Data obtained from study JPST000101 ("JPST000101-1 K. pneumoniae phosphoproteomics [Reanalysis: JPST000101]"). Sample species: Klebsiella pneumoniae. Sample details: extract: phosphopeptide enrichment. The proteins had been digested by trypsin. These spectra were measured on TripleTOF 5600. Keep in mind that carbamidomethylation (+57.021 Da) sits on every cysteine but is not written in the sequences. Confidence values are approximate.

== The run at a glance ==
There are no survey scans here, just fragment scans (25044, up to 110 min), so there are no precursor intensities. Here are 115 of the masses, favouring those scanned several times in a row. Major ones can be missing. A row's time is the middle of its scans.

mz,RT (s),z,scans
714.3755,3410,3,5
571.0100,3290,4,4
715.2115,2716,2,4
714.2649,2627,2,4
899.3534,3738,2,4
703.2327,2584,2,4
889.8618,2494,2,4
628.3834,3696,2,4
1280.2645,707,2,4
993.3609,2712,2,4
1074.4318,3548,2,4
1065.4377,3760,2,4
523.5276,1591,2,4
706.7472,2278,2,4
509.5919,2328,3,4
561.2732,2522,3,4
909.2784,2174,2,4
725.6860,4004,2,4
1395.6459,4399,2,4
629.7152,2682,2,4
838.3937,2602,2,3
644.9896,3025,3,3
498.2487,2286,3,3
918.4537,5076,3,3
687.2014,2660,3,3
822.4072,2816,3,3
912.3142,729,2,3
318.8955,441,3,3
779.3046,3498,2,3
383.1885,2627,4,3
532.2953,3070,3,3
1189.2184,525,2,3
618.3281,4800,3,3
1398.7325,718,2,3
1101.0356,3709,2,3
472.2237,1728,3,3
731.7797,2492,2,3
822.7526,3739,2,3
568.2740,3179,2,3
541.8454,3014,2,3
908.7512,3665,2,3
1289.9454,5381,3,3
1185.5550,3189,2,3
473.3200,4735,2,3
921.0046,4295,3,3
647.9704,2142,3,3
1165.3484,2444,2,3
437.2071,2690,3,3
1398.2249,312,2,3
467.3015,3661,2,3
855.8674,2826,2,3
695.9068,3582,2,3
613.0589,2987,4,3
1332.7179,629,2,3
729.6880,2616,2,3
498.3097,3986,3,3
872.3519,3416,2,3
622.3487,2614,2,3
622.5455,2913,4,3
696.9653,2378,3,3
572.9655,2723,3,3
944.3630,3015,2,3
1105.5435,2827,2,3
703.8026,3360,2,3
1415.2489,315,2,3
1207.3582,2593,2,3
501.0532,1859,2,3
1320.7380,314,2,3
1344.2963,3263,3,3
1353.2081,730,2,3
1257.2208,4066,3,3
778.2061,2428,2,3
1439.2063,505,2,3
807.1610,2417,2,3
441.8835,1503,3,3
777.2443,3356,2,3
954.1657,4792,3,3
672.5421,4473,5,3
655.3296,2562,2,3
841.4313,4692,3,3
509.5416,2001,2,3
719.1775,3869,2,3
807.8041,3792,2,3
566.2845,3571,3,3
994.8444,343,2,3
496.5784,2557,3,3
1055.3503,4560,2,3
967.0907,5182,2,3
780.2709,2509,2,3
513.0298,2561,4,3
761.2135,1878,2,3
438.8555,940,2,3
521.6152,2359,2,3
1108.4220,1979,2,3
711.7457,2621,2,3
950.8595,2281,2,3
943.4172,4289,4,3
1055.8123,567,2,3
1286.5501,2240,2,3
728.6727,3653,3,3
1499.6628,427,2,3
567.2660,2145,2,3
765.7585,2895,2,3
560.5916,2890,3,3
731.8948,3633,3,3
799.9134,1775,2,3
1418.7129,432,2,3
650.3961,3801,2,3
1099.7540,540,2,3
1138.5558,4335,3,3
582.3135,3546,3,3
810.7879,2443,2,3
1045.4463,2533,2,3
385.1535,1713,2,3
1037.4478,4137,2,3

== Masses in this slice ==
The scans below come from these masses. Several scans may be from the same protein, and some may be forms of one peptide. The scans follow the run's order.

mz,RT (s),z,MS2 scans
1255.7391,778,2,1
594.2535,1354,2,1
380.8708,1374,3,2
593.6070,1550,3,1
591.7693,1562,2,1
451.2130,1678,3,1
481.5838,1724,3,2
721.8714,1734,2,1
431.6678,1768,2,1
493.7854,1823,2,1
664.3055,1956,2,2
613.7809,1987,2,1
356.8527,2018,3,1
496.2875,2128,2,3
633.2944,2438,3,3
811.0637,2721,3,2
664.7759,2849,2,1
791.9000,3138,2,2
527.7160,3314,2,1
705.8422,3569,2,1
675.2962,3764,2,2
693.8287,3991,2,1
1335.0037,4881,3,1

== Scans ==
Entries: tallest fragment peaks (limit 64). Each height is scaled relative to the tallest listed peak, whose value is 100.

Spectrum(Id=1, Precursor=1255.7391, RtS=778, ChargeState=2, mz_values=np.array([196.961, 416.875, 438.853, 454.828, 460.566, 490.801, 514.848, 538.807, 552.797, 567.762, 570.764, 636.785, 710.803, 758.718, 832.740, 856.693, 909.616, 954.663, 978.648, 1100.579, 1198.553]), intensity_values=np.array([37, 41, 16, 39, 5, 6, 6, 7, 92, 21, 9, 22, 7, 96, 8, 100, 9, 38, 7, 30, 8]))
Explained peaks: -
Best candidate: none found

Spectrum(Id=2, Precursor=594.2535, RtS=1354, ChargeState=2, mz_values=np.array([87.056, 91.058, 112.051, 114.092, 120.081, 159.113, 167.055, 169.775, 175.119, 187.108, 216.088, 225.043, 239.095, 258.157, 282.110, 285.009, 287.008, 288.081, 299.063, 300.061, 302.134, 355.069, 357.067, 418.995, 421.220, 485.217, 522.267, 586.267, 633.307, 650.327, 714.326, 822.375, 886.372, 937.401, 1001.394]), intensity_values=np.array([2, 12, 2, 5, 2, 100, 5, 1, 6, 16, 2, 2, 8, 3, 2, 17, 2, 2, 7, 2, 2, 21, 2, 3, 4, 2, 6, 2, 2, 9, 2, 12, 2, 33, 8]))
Explained peaks:
m/z 159.113: a2
m/z 175.119: y1
m/z 187.108: b2
m/z 258.157: y2-64
m/z 288.081: internal-DGD
m/z 302.134: b3
m/z 421.220: y3-64
m/z 485.217: y3
m/z 522.267: y4-64
m/z 586.267: y4
m/z 650.327: y5-64
m/z 714.326: y5
m/z 822.375: y7-64
m/z 886.372: y7
m/z 937.401: y8-64
m/z 1001.394: y8
Best candidate: SVDGDQTYM[+15.9949]R
ID confidence: 99%
Could also be: -
Source protein: Porin OmpC (FME62_07965, A0AAW9UTY2)

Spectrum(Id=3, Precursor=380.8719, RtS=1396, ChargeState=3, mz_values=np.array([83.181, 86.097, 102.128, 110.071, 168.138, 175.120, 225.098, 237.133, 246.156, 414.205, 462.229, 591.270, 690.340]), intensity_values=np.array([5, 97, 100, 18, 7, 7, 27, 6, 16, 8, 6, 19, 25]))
Explained peaks:
m/z 86.097: L/I immonium
m/z 110.071: H immonium
m/z 175.120: y1
m/z 225.098: internal-SH
m/z 237.133: internal-HV
m/z 246.156: y2
m/z 414.205: y7^2
m/z 462.229: y4
m/z 591.270: y5
m/z 690.340: y6
Best candidate: IISHVESEAR
ID confidence: 99%
Could also be: -
Source protein: Universal stress protein F (uspF, A0A377WHB3)

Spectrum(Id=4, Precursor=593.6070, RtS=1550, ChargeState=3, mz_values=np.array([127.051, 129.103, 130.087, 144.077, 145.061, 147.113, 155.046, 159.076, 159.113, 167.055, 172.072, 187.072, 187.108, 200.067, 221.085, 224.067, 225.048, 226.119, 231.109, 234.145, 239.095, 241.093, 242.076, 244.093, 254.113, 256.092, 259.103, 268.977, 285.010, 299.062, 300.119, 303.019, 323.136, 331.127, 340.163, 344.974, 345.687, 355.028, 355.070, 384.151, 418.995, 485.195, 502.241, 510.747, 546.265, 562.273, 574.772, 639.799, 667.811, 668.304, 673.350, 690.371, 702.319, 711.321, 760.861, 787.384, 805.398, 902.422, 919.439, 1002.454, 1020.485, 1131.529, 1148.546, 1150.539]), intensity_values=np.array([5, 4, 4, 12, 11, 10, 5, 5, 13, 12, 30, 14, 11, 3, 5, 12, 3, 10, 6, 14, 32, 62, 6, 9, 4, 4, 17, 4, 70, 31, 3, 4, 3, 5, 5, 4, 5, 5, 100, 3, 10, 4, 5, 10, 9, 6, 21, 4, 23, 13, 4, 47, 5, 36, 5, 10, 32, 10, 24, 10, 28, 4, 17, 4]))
Explained peaks:
m/z 127.051: internal-GS-18
m/z 129.103: y1-18
m/z 130.087: y1-17
m/z 144.077: a2
m/z 145.061: internal-GS
m/z 147.113: y1
m/z 155.046: b2-17
m/z 159.076: internal-GE-28
m/z 159.113: internal-SV-28
m/z 172.072: b2
m/z 187.072: internal-GE
m/z 187.108: internal-SV
m/z 231.109: a3
m/z 234.145: y2
m/z 241.093: b3-18
m/z 242.076: b3-17
m/z 244.093: internal-GEG
m/z 259.103: b3
m/z 331.127: internal-TNN[+0.9840]
m/z 340.163: b4-18
m/z 345.687: y6^2
m/z 485.195: b6-17
m/z 502.241: y9-17^2
m/z 510.747: y9^2
m/z 546.265: y10^2
m/z 574.772: y11^2
m/z 667.811: y13^2
m/z 673.350: y6-17
m/z 690.371: y6
m/z 702.319: y14-18^2
m/z 711.321: y14^2
m/z 760.861: y15^2
m/z 787.384: y7-18
m/z 805.398: y7
m/z 902.422: y8-17
m/z 919.439: y8
m/z 1020.485: y9
m/z 1131.529: y11-17
m/z 1148.546: y11
Best candidate: NGSVSGEGATNN[+0.9840]GRGWSK
ID confidence: 99%
Could also be: -
Source protein: Porin OmpC (FME62_07965, A0AAW9UTY2)

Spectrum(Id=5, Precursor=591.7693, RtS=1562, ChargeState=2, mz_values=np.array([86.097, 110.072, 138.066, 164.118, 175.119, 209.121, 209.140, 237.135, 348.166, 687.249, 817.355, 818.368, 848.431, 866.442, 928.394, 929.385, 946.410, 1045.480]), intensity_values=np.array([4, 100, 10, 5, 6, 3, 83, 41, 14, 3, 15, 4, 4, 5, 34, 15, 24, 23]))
Explained peaks:
m/z 86.097: L/I immonium
m/z 110.072: H immonium
m/z 175.119: y1
m/z 209.140: a2
m/z 237.135: b2
m/z 348.166: b3-18
m/z 687.249: y5-17
m/z 817.355: y6
m/z 928.394: y7-18
m/z 929.385: y7-17
m/z 946.410: y7
m/z 1045.480: y8
Best candidate: HVELQY[+79.9663]ASR
ID confidence: 98%
Could also be: -
Source protein: Putative enzyme (yddH, A0A377WIN2)

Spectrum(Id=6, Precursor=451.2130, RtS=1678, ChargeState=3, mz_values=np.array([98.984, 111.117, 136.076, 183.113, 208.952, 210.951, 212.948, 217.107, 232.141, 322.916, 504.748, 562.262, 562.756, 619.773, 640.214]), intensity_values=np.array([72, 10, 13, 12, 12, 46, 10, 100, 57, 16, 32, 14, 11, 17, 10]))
Explained peaks:
m/z 136.076: Y immonium
m/z 232.141: y2
m/z 504.748: y9^2
m/z 562.262: y10^2
m/z 619.773: y11^2
Best candidate: LDDGYRGVEDGR
ID confidence: 90%
Could also be: -
Source protein: YdeI family stress tolerance OB fold protein (FZ928_07785, A0A5C2LKY4)

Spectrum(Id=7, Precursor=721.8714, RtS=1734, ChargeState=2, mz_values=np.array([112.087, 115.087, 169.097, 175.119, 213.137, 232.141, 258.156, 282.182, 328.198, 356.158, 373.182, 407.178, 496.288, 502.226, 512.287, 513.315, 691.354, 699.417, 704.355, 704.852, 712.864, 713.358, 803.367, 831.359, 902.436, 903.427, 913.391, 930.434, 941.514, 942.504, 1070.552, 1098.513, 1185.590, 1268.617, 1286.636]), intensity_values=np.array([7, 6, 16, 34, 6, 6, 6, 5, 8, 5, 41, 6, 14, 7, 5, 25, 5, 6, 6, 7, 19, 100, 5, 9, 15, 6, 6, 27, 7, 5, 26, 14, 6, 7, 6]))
Explained peaks:
m/z 112.087: R-17 immonium
m/z 169.097: internal-PA
m/z 175.119: y1
m/z 232.141: y2
m/z 258.156: b2
m/z 282.182: internal-PAL
m/z 328.198: y3-17
m/z 356.158: b3-17
m/z 373.182: b3
m/z 407.178: b7-18^2
m/z 496.288: y5-17
m/z 502.226: b4
m/z 513.315: y5
m/z 699.417: y7
m/z 712.864: precursor-18^2
m/z 713.358: precursor-17^2
m/z 803.367: a7
m/z 831.359: b7
m/z 902.436: a8
m/z 913.391: b8-17
m/z 930.434: b8
m/z 941.514: y9
m/z 1070.552: y10
m/z 1098.513: b10
m/z 1185.590: y11
m/z 1268.617: b12
m/z 1286.636: y12
Best candidate: RTDEQNSVPALGR
ID confidence: 99%
Could also be: -
Source protein: Porin OmpC (FME62_07965, A0AAW9UTY2)

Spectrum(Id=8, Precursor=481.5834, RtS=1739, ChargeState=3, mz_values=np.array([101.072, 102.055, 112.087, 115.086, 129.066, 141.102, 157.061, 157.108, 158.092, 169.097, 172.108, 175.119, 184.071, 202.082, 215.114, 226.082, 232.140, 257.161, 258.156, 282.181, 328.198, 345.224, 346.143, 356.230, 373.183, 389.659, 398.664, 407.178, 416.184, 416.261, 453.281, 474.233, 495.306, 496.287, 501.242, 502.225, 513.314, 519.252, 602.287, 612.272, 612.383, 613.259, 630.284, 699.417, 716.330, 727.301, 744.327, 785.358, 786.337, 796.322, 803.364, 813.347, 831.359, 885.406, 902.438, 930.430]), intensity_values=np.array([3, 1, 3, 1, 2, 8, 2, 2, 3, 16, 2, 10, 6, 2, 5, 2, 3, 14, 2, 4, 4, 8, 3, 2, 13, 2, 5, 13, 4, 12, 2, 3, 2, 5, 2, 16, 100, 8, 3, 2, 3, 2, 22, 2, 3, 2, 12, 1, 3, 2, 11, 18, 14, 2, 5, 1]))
The same neutral mass as scan 7, in a different charge state and at about the same time. Recurring here: scan 7's b3, b4, b7, b8, y1, y2, y5 and y7.
Explained peaks:
m/z 101.072: Q immonium
m/z 102.055: E immonium
m/z 112.087: R-17 immonium
m/z 141.102: internal-PA-28
m/z 157.108: y1-18
m/z 158.092: y1-17
m/z 169.097: internal-PA
m/z 175.119: y1
m/z 184.071: internal-NS-18
m/z 202.082: internal-NS
m/z 215.114: y2-17
m/z 232.140: y2
m/z 257.161: y5^2
m/z 258.156: b2
m/z 282.181: internal-PAL
m/z 328.198: y3-17
m/z 345.224: y3
m/z 373.183: b3
m/z 407.178: b7-18^2
m/z 416.184: b7^2
m/z 416.261: y4
m/z 474.233: a4
m/z 496.287: y5-17
m/z 502.225: b4
m/z 513.314: y5
m/z 602.287: a5
m/z 612.272: b5-18
m/z 612.383: y6
m/z 613.259: b5-17
m/z 630.284: b5
m/z 699.417: y7
m/z 716.330: a6
m/z 727.301: b6-17
m/z 744.327: b6
m/z 803.364: a7
m/z 813.347: b7-18
m/z 831.359: b7
m/z 902.438: a8
m/z 930.430: b8
Best candidate: RTDEQNSVPALGR
ID confidence: 99%
Could also be: -
Source protein: Porin OmpC (FME62_07965, A0AAW9UTY2)

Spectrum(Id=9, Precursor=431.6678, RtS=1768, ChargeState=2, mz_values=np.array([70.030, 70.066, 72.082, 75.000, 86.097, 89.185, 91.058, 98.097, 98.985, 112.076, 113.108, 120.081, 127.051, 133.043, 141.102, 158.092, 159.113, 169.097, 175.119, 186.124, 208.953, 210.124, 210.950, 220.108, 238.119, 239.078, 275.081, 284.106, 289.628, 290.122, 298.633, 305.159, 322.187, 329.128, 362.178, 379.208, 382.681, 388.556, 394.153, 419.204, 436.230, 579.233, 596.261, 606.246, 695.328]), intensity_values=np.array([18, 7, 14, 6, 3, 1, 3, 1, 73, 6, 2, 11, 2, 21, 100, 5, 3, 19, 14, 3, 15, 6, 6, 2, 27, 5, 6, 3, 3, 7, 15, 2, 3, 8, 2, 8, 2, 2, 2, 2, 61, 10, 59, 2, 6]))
Explained peaks:
m/z 72.082: V immonium
m/z 120.081: F immonium
m/z 133.043: C(cam) immonium
m/z 158.092: y1-17
m/z 169.097: b2-98
m/z 175.119: y1
m/z 239.078: a2
m/z 275.081: internal-CGG
m/z 290.122: y5-17^2
m/z 298.633: y5^2
m/z 305.159: y2-17
m/z 322.187: y2
m/z 329.128: b3-98
m/z 362.178: y3-17
m/z 379.208: y3
m/z 382.681: precursor-98^2
m/z 419.204: y4-17
m/z 436.230: y4
m/z 579.233: y5-17
m/z 596.261: y5
m/z 695.328: y6
Best candidate: S[+79.9663]VCGGFR
ID confidence: 99%
Could also be: -

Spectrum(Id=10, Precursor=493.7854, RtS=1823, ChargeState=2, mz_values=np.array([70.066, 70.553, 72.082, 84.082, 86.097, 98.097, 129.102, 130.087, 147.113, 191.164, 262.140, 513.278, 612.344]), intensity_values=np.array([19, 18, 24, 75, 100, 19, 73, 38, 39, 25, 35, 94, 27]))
Explained peaks:
m/z 72.082: V immonium
m/z 84.082: K-17 immonium
m/z 86.097: L/I immonium
m/z 129.102: y1-18
m/z 130.087: y1-17
m/z 147.113: y1
m/z 262.140: y2
m/z 513.278: b4
m/z 612.344: b5
Best candidate: RQLDVLDK
ID confidence: 90%
Could also be: -
Source protein: Glutathione-dependent disulfide-bond oxidoreductase (yghU, A0A332HI65)

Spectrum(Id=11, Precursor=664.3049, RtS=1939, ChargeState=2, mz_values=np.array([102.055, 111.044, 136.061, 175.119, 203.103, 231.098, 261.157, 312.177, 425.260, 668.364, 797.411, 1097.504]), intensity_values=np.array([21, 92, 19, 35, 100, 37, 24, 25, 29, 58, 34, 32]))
Explained peaks:
m/z 102.055: E immonium
m/z 175.119: y1
m/z 203.103: a2
m/z 231.098: b2
m/z 312.177: y2
m/z 425.260: y3
m/z 668.364: y5
m/z 797.411: y6
m/z 1097.504: y9
Best candidate: TENGEEGWIHR
ID confidence: 99%
Could also be: -
Source protein: Hsp20 family protein (FME62_10195, A0A9Q7DCB0)

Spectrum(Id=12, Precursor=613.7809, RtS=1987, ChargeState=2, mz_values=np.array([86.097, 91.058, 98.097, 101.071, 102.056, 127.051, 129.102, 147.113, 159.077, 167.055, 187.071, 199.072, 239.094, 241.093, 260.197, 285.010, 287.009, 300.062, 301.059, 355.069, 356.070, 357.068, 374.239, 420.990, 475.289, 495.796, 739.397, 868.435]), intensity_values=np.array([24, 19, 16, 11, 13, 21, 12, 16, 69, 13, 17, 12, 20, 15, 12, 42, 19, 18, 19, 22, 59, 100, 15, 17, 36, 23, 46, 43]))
Explained peaks:
m/z 86.097: L/I immonium
m/z 102.056: E immonium
m/z 129.102: y1-18
m/z 147.113: y1
m/z 260.197: y2
m/z 374.239: y4
m/z 475.289: y5
m/z 739.397: y7
m/z 868.435: y8
Best candidate: GDDAETYTGGLK
ID confidence: 99%
Could also be: -
Source protein: Porin OmpC (FME62_07965, A0AAW9UTY2) (or a close relative)

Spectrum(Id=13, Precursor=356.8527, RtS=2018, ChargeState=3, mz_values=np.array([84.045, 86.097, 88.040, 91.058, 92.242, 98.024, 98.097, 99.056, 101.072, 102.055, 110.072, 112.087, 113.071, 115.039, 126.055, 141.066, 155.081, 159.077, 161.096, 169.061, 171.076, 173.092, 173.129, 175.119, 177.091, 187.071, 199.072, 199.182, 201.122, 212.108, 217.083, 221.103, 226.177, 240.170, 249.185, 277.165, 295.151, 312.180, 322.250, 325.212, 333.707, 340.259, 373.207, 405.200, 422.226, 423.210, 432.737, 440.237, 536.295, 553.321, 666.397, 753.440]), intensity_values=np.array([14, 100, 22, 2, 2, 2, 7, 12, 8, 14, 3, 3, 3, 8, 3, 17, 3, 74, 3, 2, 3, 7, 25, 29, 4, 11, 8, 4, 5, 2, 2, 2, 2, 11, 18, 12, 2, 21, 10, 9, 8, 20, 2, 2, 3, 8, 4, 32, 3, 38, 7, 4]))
Explained peaks:
m/z 84.045: E-18 immonium
m/z 86.097: L/I immonium
m/z 88.040: a1
m/z 101.072: Q immonium
m/z 102.055: E immonium
m/z 110.072: H immonium
m/z 112.087: R-17 immonium
m/z 159.077: a2
m/z 169.061: b2-18
m/z 173.129: internal-SL-28
m/z 175.119: y1
m/z 187.071: b2
m/z 199.072: internal-ES-18
m/z 201.122: internal-SL
m/z 212.108: y3-17^2
m/z 217.083: internal-ES
m/z 277.165: y4^2
m/z 295.151: y2-17
m/z 312.180: y2
m/z 333.707: y5^2
m/z 422.226: y3-18
m/z 423.210: y3-17
m/z 432.737: y7-18^2
m/z 440.237: y3
m/z 536.295: y4-17
m/z 553.321: y4
m/z 753.440: y6
Best candidate: DAESLLQHR
ID confidence: 99%
Could also be: -
Source protein: Fructose-bisphosphate aldolase class 1 (fbaB, A0AB74GY96)

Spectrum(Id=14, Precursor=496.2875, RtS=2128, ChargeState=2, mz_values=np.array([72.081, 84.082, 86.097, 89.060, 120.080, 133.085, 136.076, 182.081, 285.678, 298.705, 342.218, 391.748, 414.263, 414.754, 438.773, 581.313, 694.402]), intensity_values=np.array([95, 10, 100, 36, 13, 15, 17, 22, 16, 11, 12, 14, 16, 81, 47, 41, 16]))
Explained peaks: -
Best candidate: unknown

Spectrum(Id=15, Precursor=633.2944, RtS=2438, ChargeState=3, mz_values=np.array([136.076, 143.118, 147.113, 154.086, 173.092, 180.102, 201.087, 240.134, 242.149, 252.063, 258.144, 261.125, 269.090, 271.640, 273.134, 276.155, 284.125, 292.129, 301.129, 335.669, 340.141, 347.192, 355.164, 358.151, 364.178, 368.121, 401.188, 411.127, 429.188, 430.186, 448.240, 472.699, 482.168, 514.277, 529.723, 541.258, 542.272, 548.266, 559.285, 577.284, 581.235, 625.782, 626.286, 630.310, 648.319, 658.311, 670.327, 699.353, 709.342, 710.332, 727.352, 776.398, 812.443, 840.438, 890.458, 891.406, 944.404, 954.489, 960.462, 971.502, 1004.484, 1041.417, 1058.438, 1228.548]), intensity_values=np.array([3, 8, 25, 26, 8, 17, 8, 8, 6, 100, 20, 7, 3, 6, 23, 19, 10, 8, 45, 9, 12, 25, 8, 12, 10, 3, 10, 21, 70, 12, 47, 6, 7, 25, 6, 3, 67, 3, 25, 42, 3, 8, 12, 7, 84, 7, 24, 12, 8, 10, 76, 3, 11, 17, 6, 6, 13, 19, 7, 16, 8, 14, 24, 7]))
Explained peaks:
m/z 136.076: Y immonium
m/z 147.113: y1
m/z 355.164: y6-18^2
m/z 364.178: y6^2
m/z 670.327: b5
m/z 699.353: a6
m/z 709.342: b6-18
m/z 710.332: y6-17
m/z 727.352: b6
m/z 840.438: y7
m/z 960.462: b9-98
m/z 1058.438: b9
m/z 1228.548: y11
Best candidate: S[+79.9663]IYIIGSDELS[+79.9663]VDKAK
ID confidence: 30%
Could also be: -
Source protein: Glycosyltransferase (ETE75_26010, A0A483IQN6), if the peptide is right

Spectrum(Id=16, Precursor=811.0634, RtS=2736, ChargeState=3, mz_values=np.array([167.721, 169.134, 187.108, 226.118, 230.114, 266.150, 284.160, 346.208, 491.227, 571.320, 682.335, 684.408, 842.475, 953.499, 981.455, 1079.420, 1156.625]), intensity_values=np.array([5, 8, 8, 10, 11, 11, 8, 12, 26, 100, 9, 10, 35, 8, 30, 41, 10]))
Explained peaks:
m/z 187.108: internal-VS
m/z 226.118: internal-PQ
m/z 230.114: internal-QT
m/z 266.150: internal-PVS-18
m/z 284.160: internal-PVS
m/z 346.208: y4
m/z 491.227: b9-98^2
m/z 571.320: y6
m/z 682.335: b6-98
m/z 684.408: y7
m/z 842.475: y9
m/z 953.499: y10-17
m/z 981.455: b9-98
m/z 1079.420: b9
m/z 1156.625: y12
Best candidate: S[+79.9663]QTVHFQGNPVSVQGTIPQAGAK
ID confidence: 70%
Could also be: SQT[+79.9663]VHFQGNPVSVQGTIPQAGAK, 20%
Source protein: Thiol peroxidase (tpx, A0A377X3Y8)

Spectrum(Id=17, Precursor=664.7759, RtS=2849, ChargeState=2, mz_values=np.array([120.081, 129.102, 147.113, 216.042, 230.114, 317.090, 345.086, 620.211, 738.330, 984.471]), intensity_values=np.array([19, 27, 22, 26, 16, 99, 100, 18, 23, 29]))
Explained peaks:
m/z 120.081: F immonium
m/z 129.102: y1-18
m/z 147.113: y1
m/z 216.042: Y(ph) immonium
m/z 317.090: a2
m/z 345.086: b2
m/z 738.330: y6
m/z 984.471: y8
Best candidate: TY[+79.9663]FVEEGFEK
ID confidence: 90%
Could also be: -
Source protein: 3-hydroxy-5-phosphonooxypentane-2,4-dione thiolase (lsrF, A6TEB4)

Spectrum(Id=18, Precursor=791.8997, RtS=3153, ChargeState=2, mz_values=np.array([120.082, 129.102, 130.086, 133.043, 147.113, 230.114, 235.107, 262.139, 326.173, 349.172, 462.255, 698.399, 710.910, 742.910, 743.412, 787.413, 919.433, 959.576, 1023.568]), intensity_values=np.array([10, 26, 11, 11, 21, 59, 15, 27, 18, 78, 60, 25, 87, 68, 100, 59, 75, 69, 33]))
Explained peaks:
m/z 129.102: y1-18
m/z 130.086: y1-17
m/z 147.113: y1
m/z 262.139: y2
m/z 326.173: internal-PID
m/z 349.172: y3
m/z 462.255: y4
m/z 698.399: b6-98
m/z 742.910: precursor-98^2
m/z 743.412: precursor-98^2 isotope
m/z 787.413: y7
m/z 1023.568: b9-98
Best candidate: S[+79.9663]RM[+15.9949]ILVPIDISDK
ID confidence: 90%
Could also be: -
Source protein: Universal stress protein F (uspF, A0A377WHB3)

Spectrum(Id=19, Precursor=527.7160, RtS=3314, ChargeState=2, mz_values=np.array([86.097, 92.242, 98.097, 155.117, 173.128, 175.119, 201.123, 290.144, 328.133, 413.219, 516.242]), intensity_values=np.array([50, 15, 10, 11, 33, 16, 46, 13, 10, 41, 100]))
Explained peaks:
m/z 86.097: L/I immonium
m/z 175.119: y1
m/z 290.144: y2
m/z 328.133: b3-98
m/z 516.242: y4
Best candidate: [-17.0265]-QFS[+79.9663]IPEDR
ID confidence: 99%
Could also be: -
Source protein: Universal stress protein F (uspF, A0A377WHB3)

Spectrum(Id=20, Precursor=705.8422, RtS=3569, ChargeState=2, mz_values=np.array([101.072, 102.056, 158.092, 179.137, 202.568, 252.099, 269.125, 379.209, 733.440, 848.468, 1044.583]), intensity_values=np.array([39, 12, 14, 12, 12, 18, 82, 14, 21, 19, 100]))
Explained peaks:
m/z 101.072: Q immonium
m/z 158.092: y1-17
m/z 269.125: b3-98
m/z 379.209: y3
m/z 733.440: y6
m/z 848.468: y7
m/z 1044.583: y9
Best candidate: S[+79.9663]AQPVDLQIFGR
ID confidence: 90%
Could also be: -
Source protein: Cell division protein ZapA (zapA, A6TDS2)

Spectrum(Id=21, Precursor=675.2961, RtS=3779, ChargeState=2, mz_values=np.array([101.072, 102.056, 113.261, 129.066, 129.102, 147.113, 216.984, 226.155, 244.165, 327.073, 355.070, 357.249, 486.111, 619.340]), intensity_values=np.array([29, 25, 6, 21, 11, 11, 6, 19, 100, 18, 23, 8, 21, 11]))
Explained peaks:
m/z 101.072: a2
m/z 102.056: E immonium
m/z 129.066: b2
m/z 129.102: y1-18
m/z 147.113: y1
m/z 226.155: y2-18
m/z 244.165: y2
m/z 357.249: y3
m/z 619.340: y5
Best candidate: GAEY[+79.9663]MVDFLPK
ID confidence: 99%
Could also be: -
Source protein: Nitrogen assimilation by glutamine synthetase (ATase) regulatory protein (P-II) (glnB, A6TCG7)

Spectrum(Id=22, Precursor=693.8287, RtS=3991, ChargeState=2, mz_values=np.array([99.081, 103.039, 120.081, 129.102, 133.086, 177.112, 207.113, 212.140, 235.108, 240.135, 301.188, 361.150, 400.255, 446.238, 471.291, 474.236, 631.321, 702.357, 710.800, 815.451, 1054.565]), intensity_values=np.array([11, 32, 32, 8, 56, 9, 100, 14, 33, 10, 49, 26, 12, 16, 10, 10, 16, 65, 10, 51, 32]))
Explained peaks:
m/z 120.081: F immonium
m/z 129.102: y1-18
m/z 207.113: a2
m/z 235.108: b2
m/z 301.188: y3
m/z 361.150: b4-98
m/z 400.255: y4
m/z 471.291: y5
m/z 474.236: b5-98
m/z 631.321: y6
m/z 702.357: y7
m/z 815.451: y8
m/z 1054.565: y11-98
Best candidate: SFGS[+79.9663]IIACAVGPK
ID confidence: 98%
Could also be: -
Source protein: VWA domain-containing protein (DW286_20830, A0A367U4S1)

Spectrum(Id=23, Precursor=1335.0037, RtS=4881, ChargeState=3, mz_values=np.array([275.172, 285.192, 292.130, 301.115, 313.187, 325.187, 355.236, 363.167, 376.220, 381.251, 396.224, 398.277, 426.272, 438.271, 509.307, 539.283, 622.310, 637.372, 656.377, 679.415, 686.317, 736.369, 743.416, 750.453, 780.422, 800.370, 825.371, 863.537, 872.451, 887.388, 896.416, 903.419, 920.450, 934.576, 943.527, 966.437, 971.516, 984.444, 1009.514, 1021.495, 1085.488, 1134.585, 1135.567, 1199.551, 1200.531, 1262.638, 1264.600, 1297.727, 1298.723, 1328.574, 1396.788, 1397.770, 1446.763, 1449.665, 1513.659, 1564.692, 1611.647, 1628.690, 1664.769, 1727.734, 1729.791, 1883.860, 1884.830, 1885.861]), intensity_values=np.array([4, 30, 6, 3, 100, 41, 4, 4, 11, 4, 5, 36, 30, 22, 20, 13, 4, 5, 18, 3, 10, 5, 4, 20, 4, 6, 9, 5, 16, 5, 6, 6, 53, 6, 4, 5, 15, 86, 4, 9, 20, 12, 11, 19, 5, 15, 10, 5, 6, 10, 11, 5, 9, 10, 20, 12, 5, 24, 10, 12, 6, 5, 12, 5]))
Explained peaks: -
Best candidate: unknown

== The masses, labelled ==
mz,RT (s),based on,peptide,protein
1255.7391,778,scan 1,unknown,-
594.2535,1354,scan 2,SVDGDQTYM[+15.9949]R,Porin OmpC (A0AAW9UTY2)
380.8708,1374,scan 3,IISHVESEAR,uspF
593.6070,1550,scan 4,NGSVSGEGATNN[+0.9840]GRGWSK,Porin OmpC (A0AAW9UTY2)
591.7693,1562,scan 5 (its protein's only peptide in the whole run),HVELQY[+79.9663]ASR,yddH (rests on one peptide)
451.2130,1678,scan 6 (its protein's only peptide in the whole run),LDDGYRGVEDGR,YdeI family stress tolerance OB fold protein (A0A5C2LKY4) (rests on one peptide)
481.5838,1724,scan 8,RTDEQNSVPALGR,Porin OmpC (A0AAW9UTY2)
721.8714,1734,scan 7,RTDEQNSVPALGR,Porin OmpC (A0AAW9UTY2)
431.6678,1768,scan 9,S[+79.9663]VCGGFR,-
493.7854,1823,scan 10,RQLDVLDK,yghU
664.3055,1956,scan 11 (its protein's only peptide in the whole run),TENGEEGWIHR,Hsp20 family protein (A0A9Q7DCB0) (rests on one peptide)
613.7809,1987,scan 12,GDDAETYTGGLK,Porin OmpC (A0AAW9UTY2) (or a close relative)
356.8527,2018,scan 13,DAESLLQHR,fbaB
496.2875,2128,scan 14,unknown,-
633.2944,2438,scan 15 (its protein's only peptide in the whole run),S[+79.9663]IYIIGSDELS[+79.9663]VDKAK (only a guess),"Glycosyltransferase (A0A483IQN6), if the peptide is right (rests on one peptide)"
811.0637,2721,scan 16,S[+79.9663]QTVHFQGNPVSVQGTIPQAGAK (site uncertain),tpx
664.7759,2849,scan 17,TY[+79.9663]FVEEGFEK,lsrF
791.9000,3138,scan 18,S[+79.9663]RM[+15.9949]ILVPIDISDK,uspF
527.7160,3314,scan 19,[-17.0265]-QFS[+79.9663]IPEDR,uspF
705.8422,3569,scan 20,S[+79.9663]AQPVDLQIFGR,zapA
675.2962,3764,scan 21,GAEY[+79.9663]MVDFLPK,glnB
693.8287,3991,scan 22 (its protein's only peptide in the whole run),SFGS[+79.9663]IIACAVGPK,VWA domain-containing protein (A0A367U4S1) (rests on one peptide)
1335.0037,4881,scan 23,unknown,-

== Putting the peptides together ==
- Scans 2, 4, 7, 8 and 12: 4 peptides of Porin OmpC (FME62_07965, A0AAW9UTY2). These scans cover residues 49-58, 175-192 and 221-245 of its 365 residues. 1 of the peptides could also come from a close relative.
- Scans 3, 18 and 19: 3 peptides of Universal stress protein F (uspF, A0A377WHB3). These scans cover residues 2-14, 20-29 and 78-85 of its 212 residues.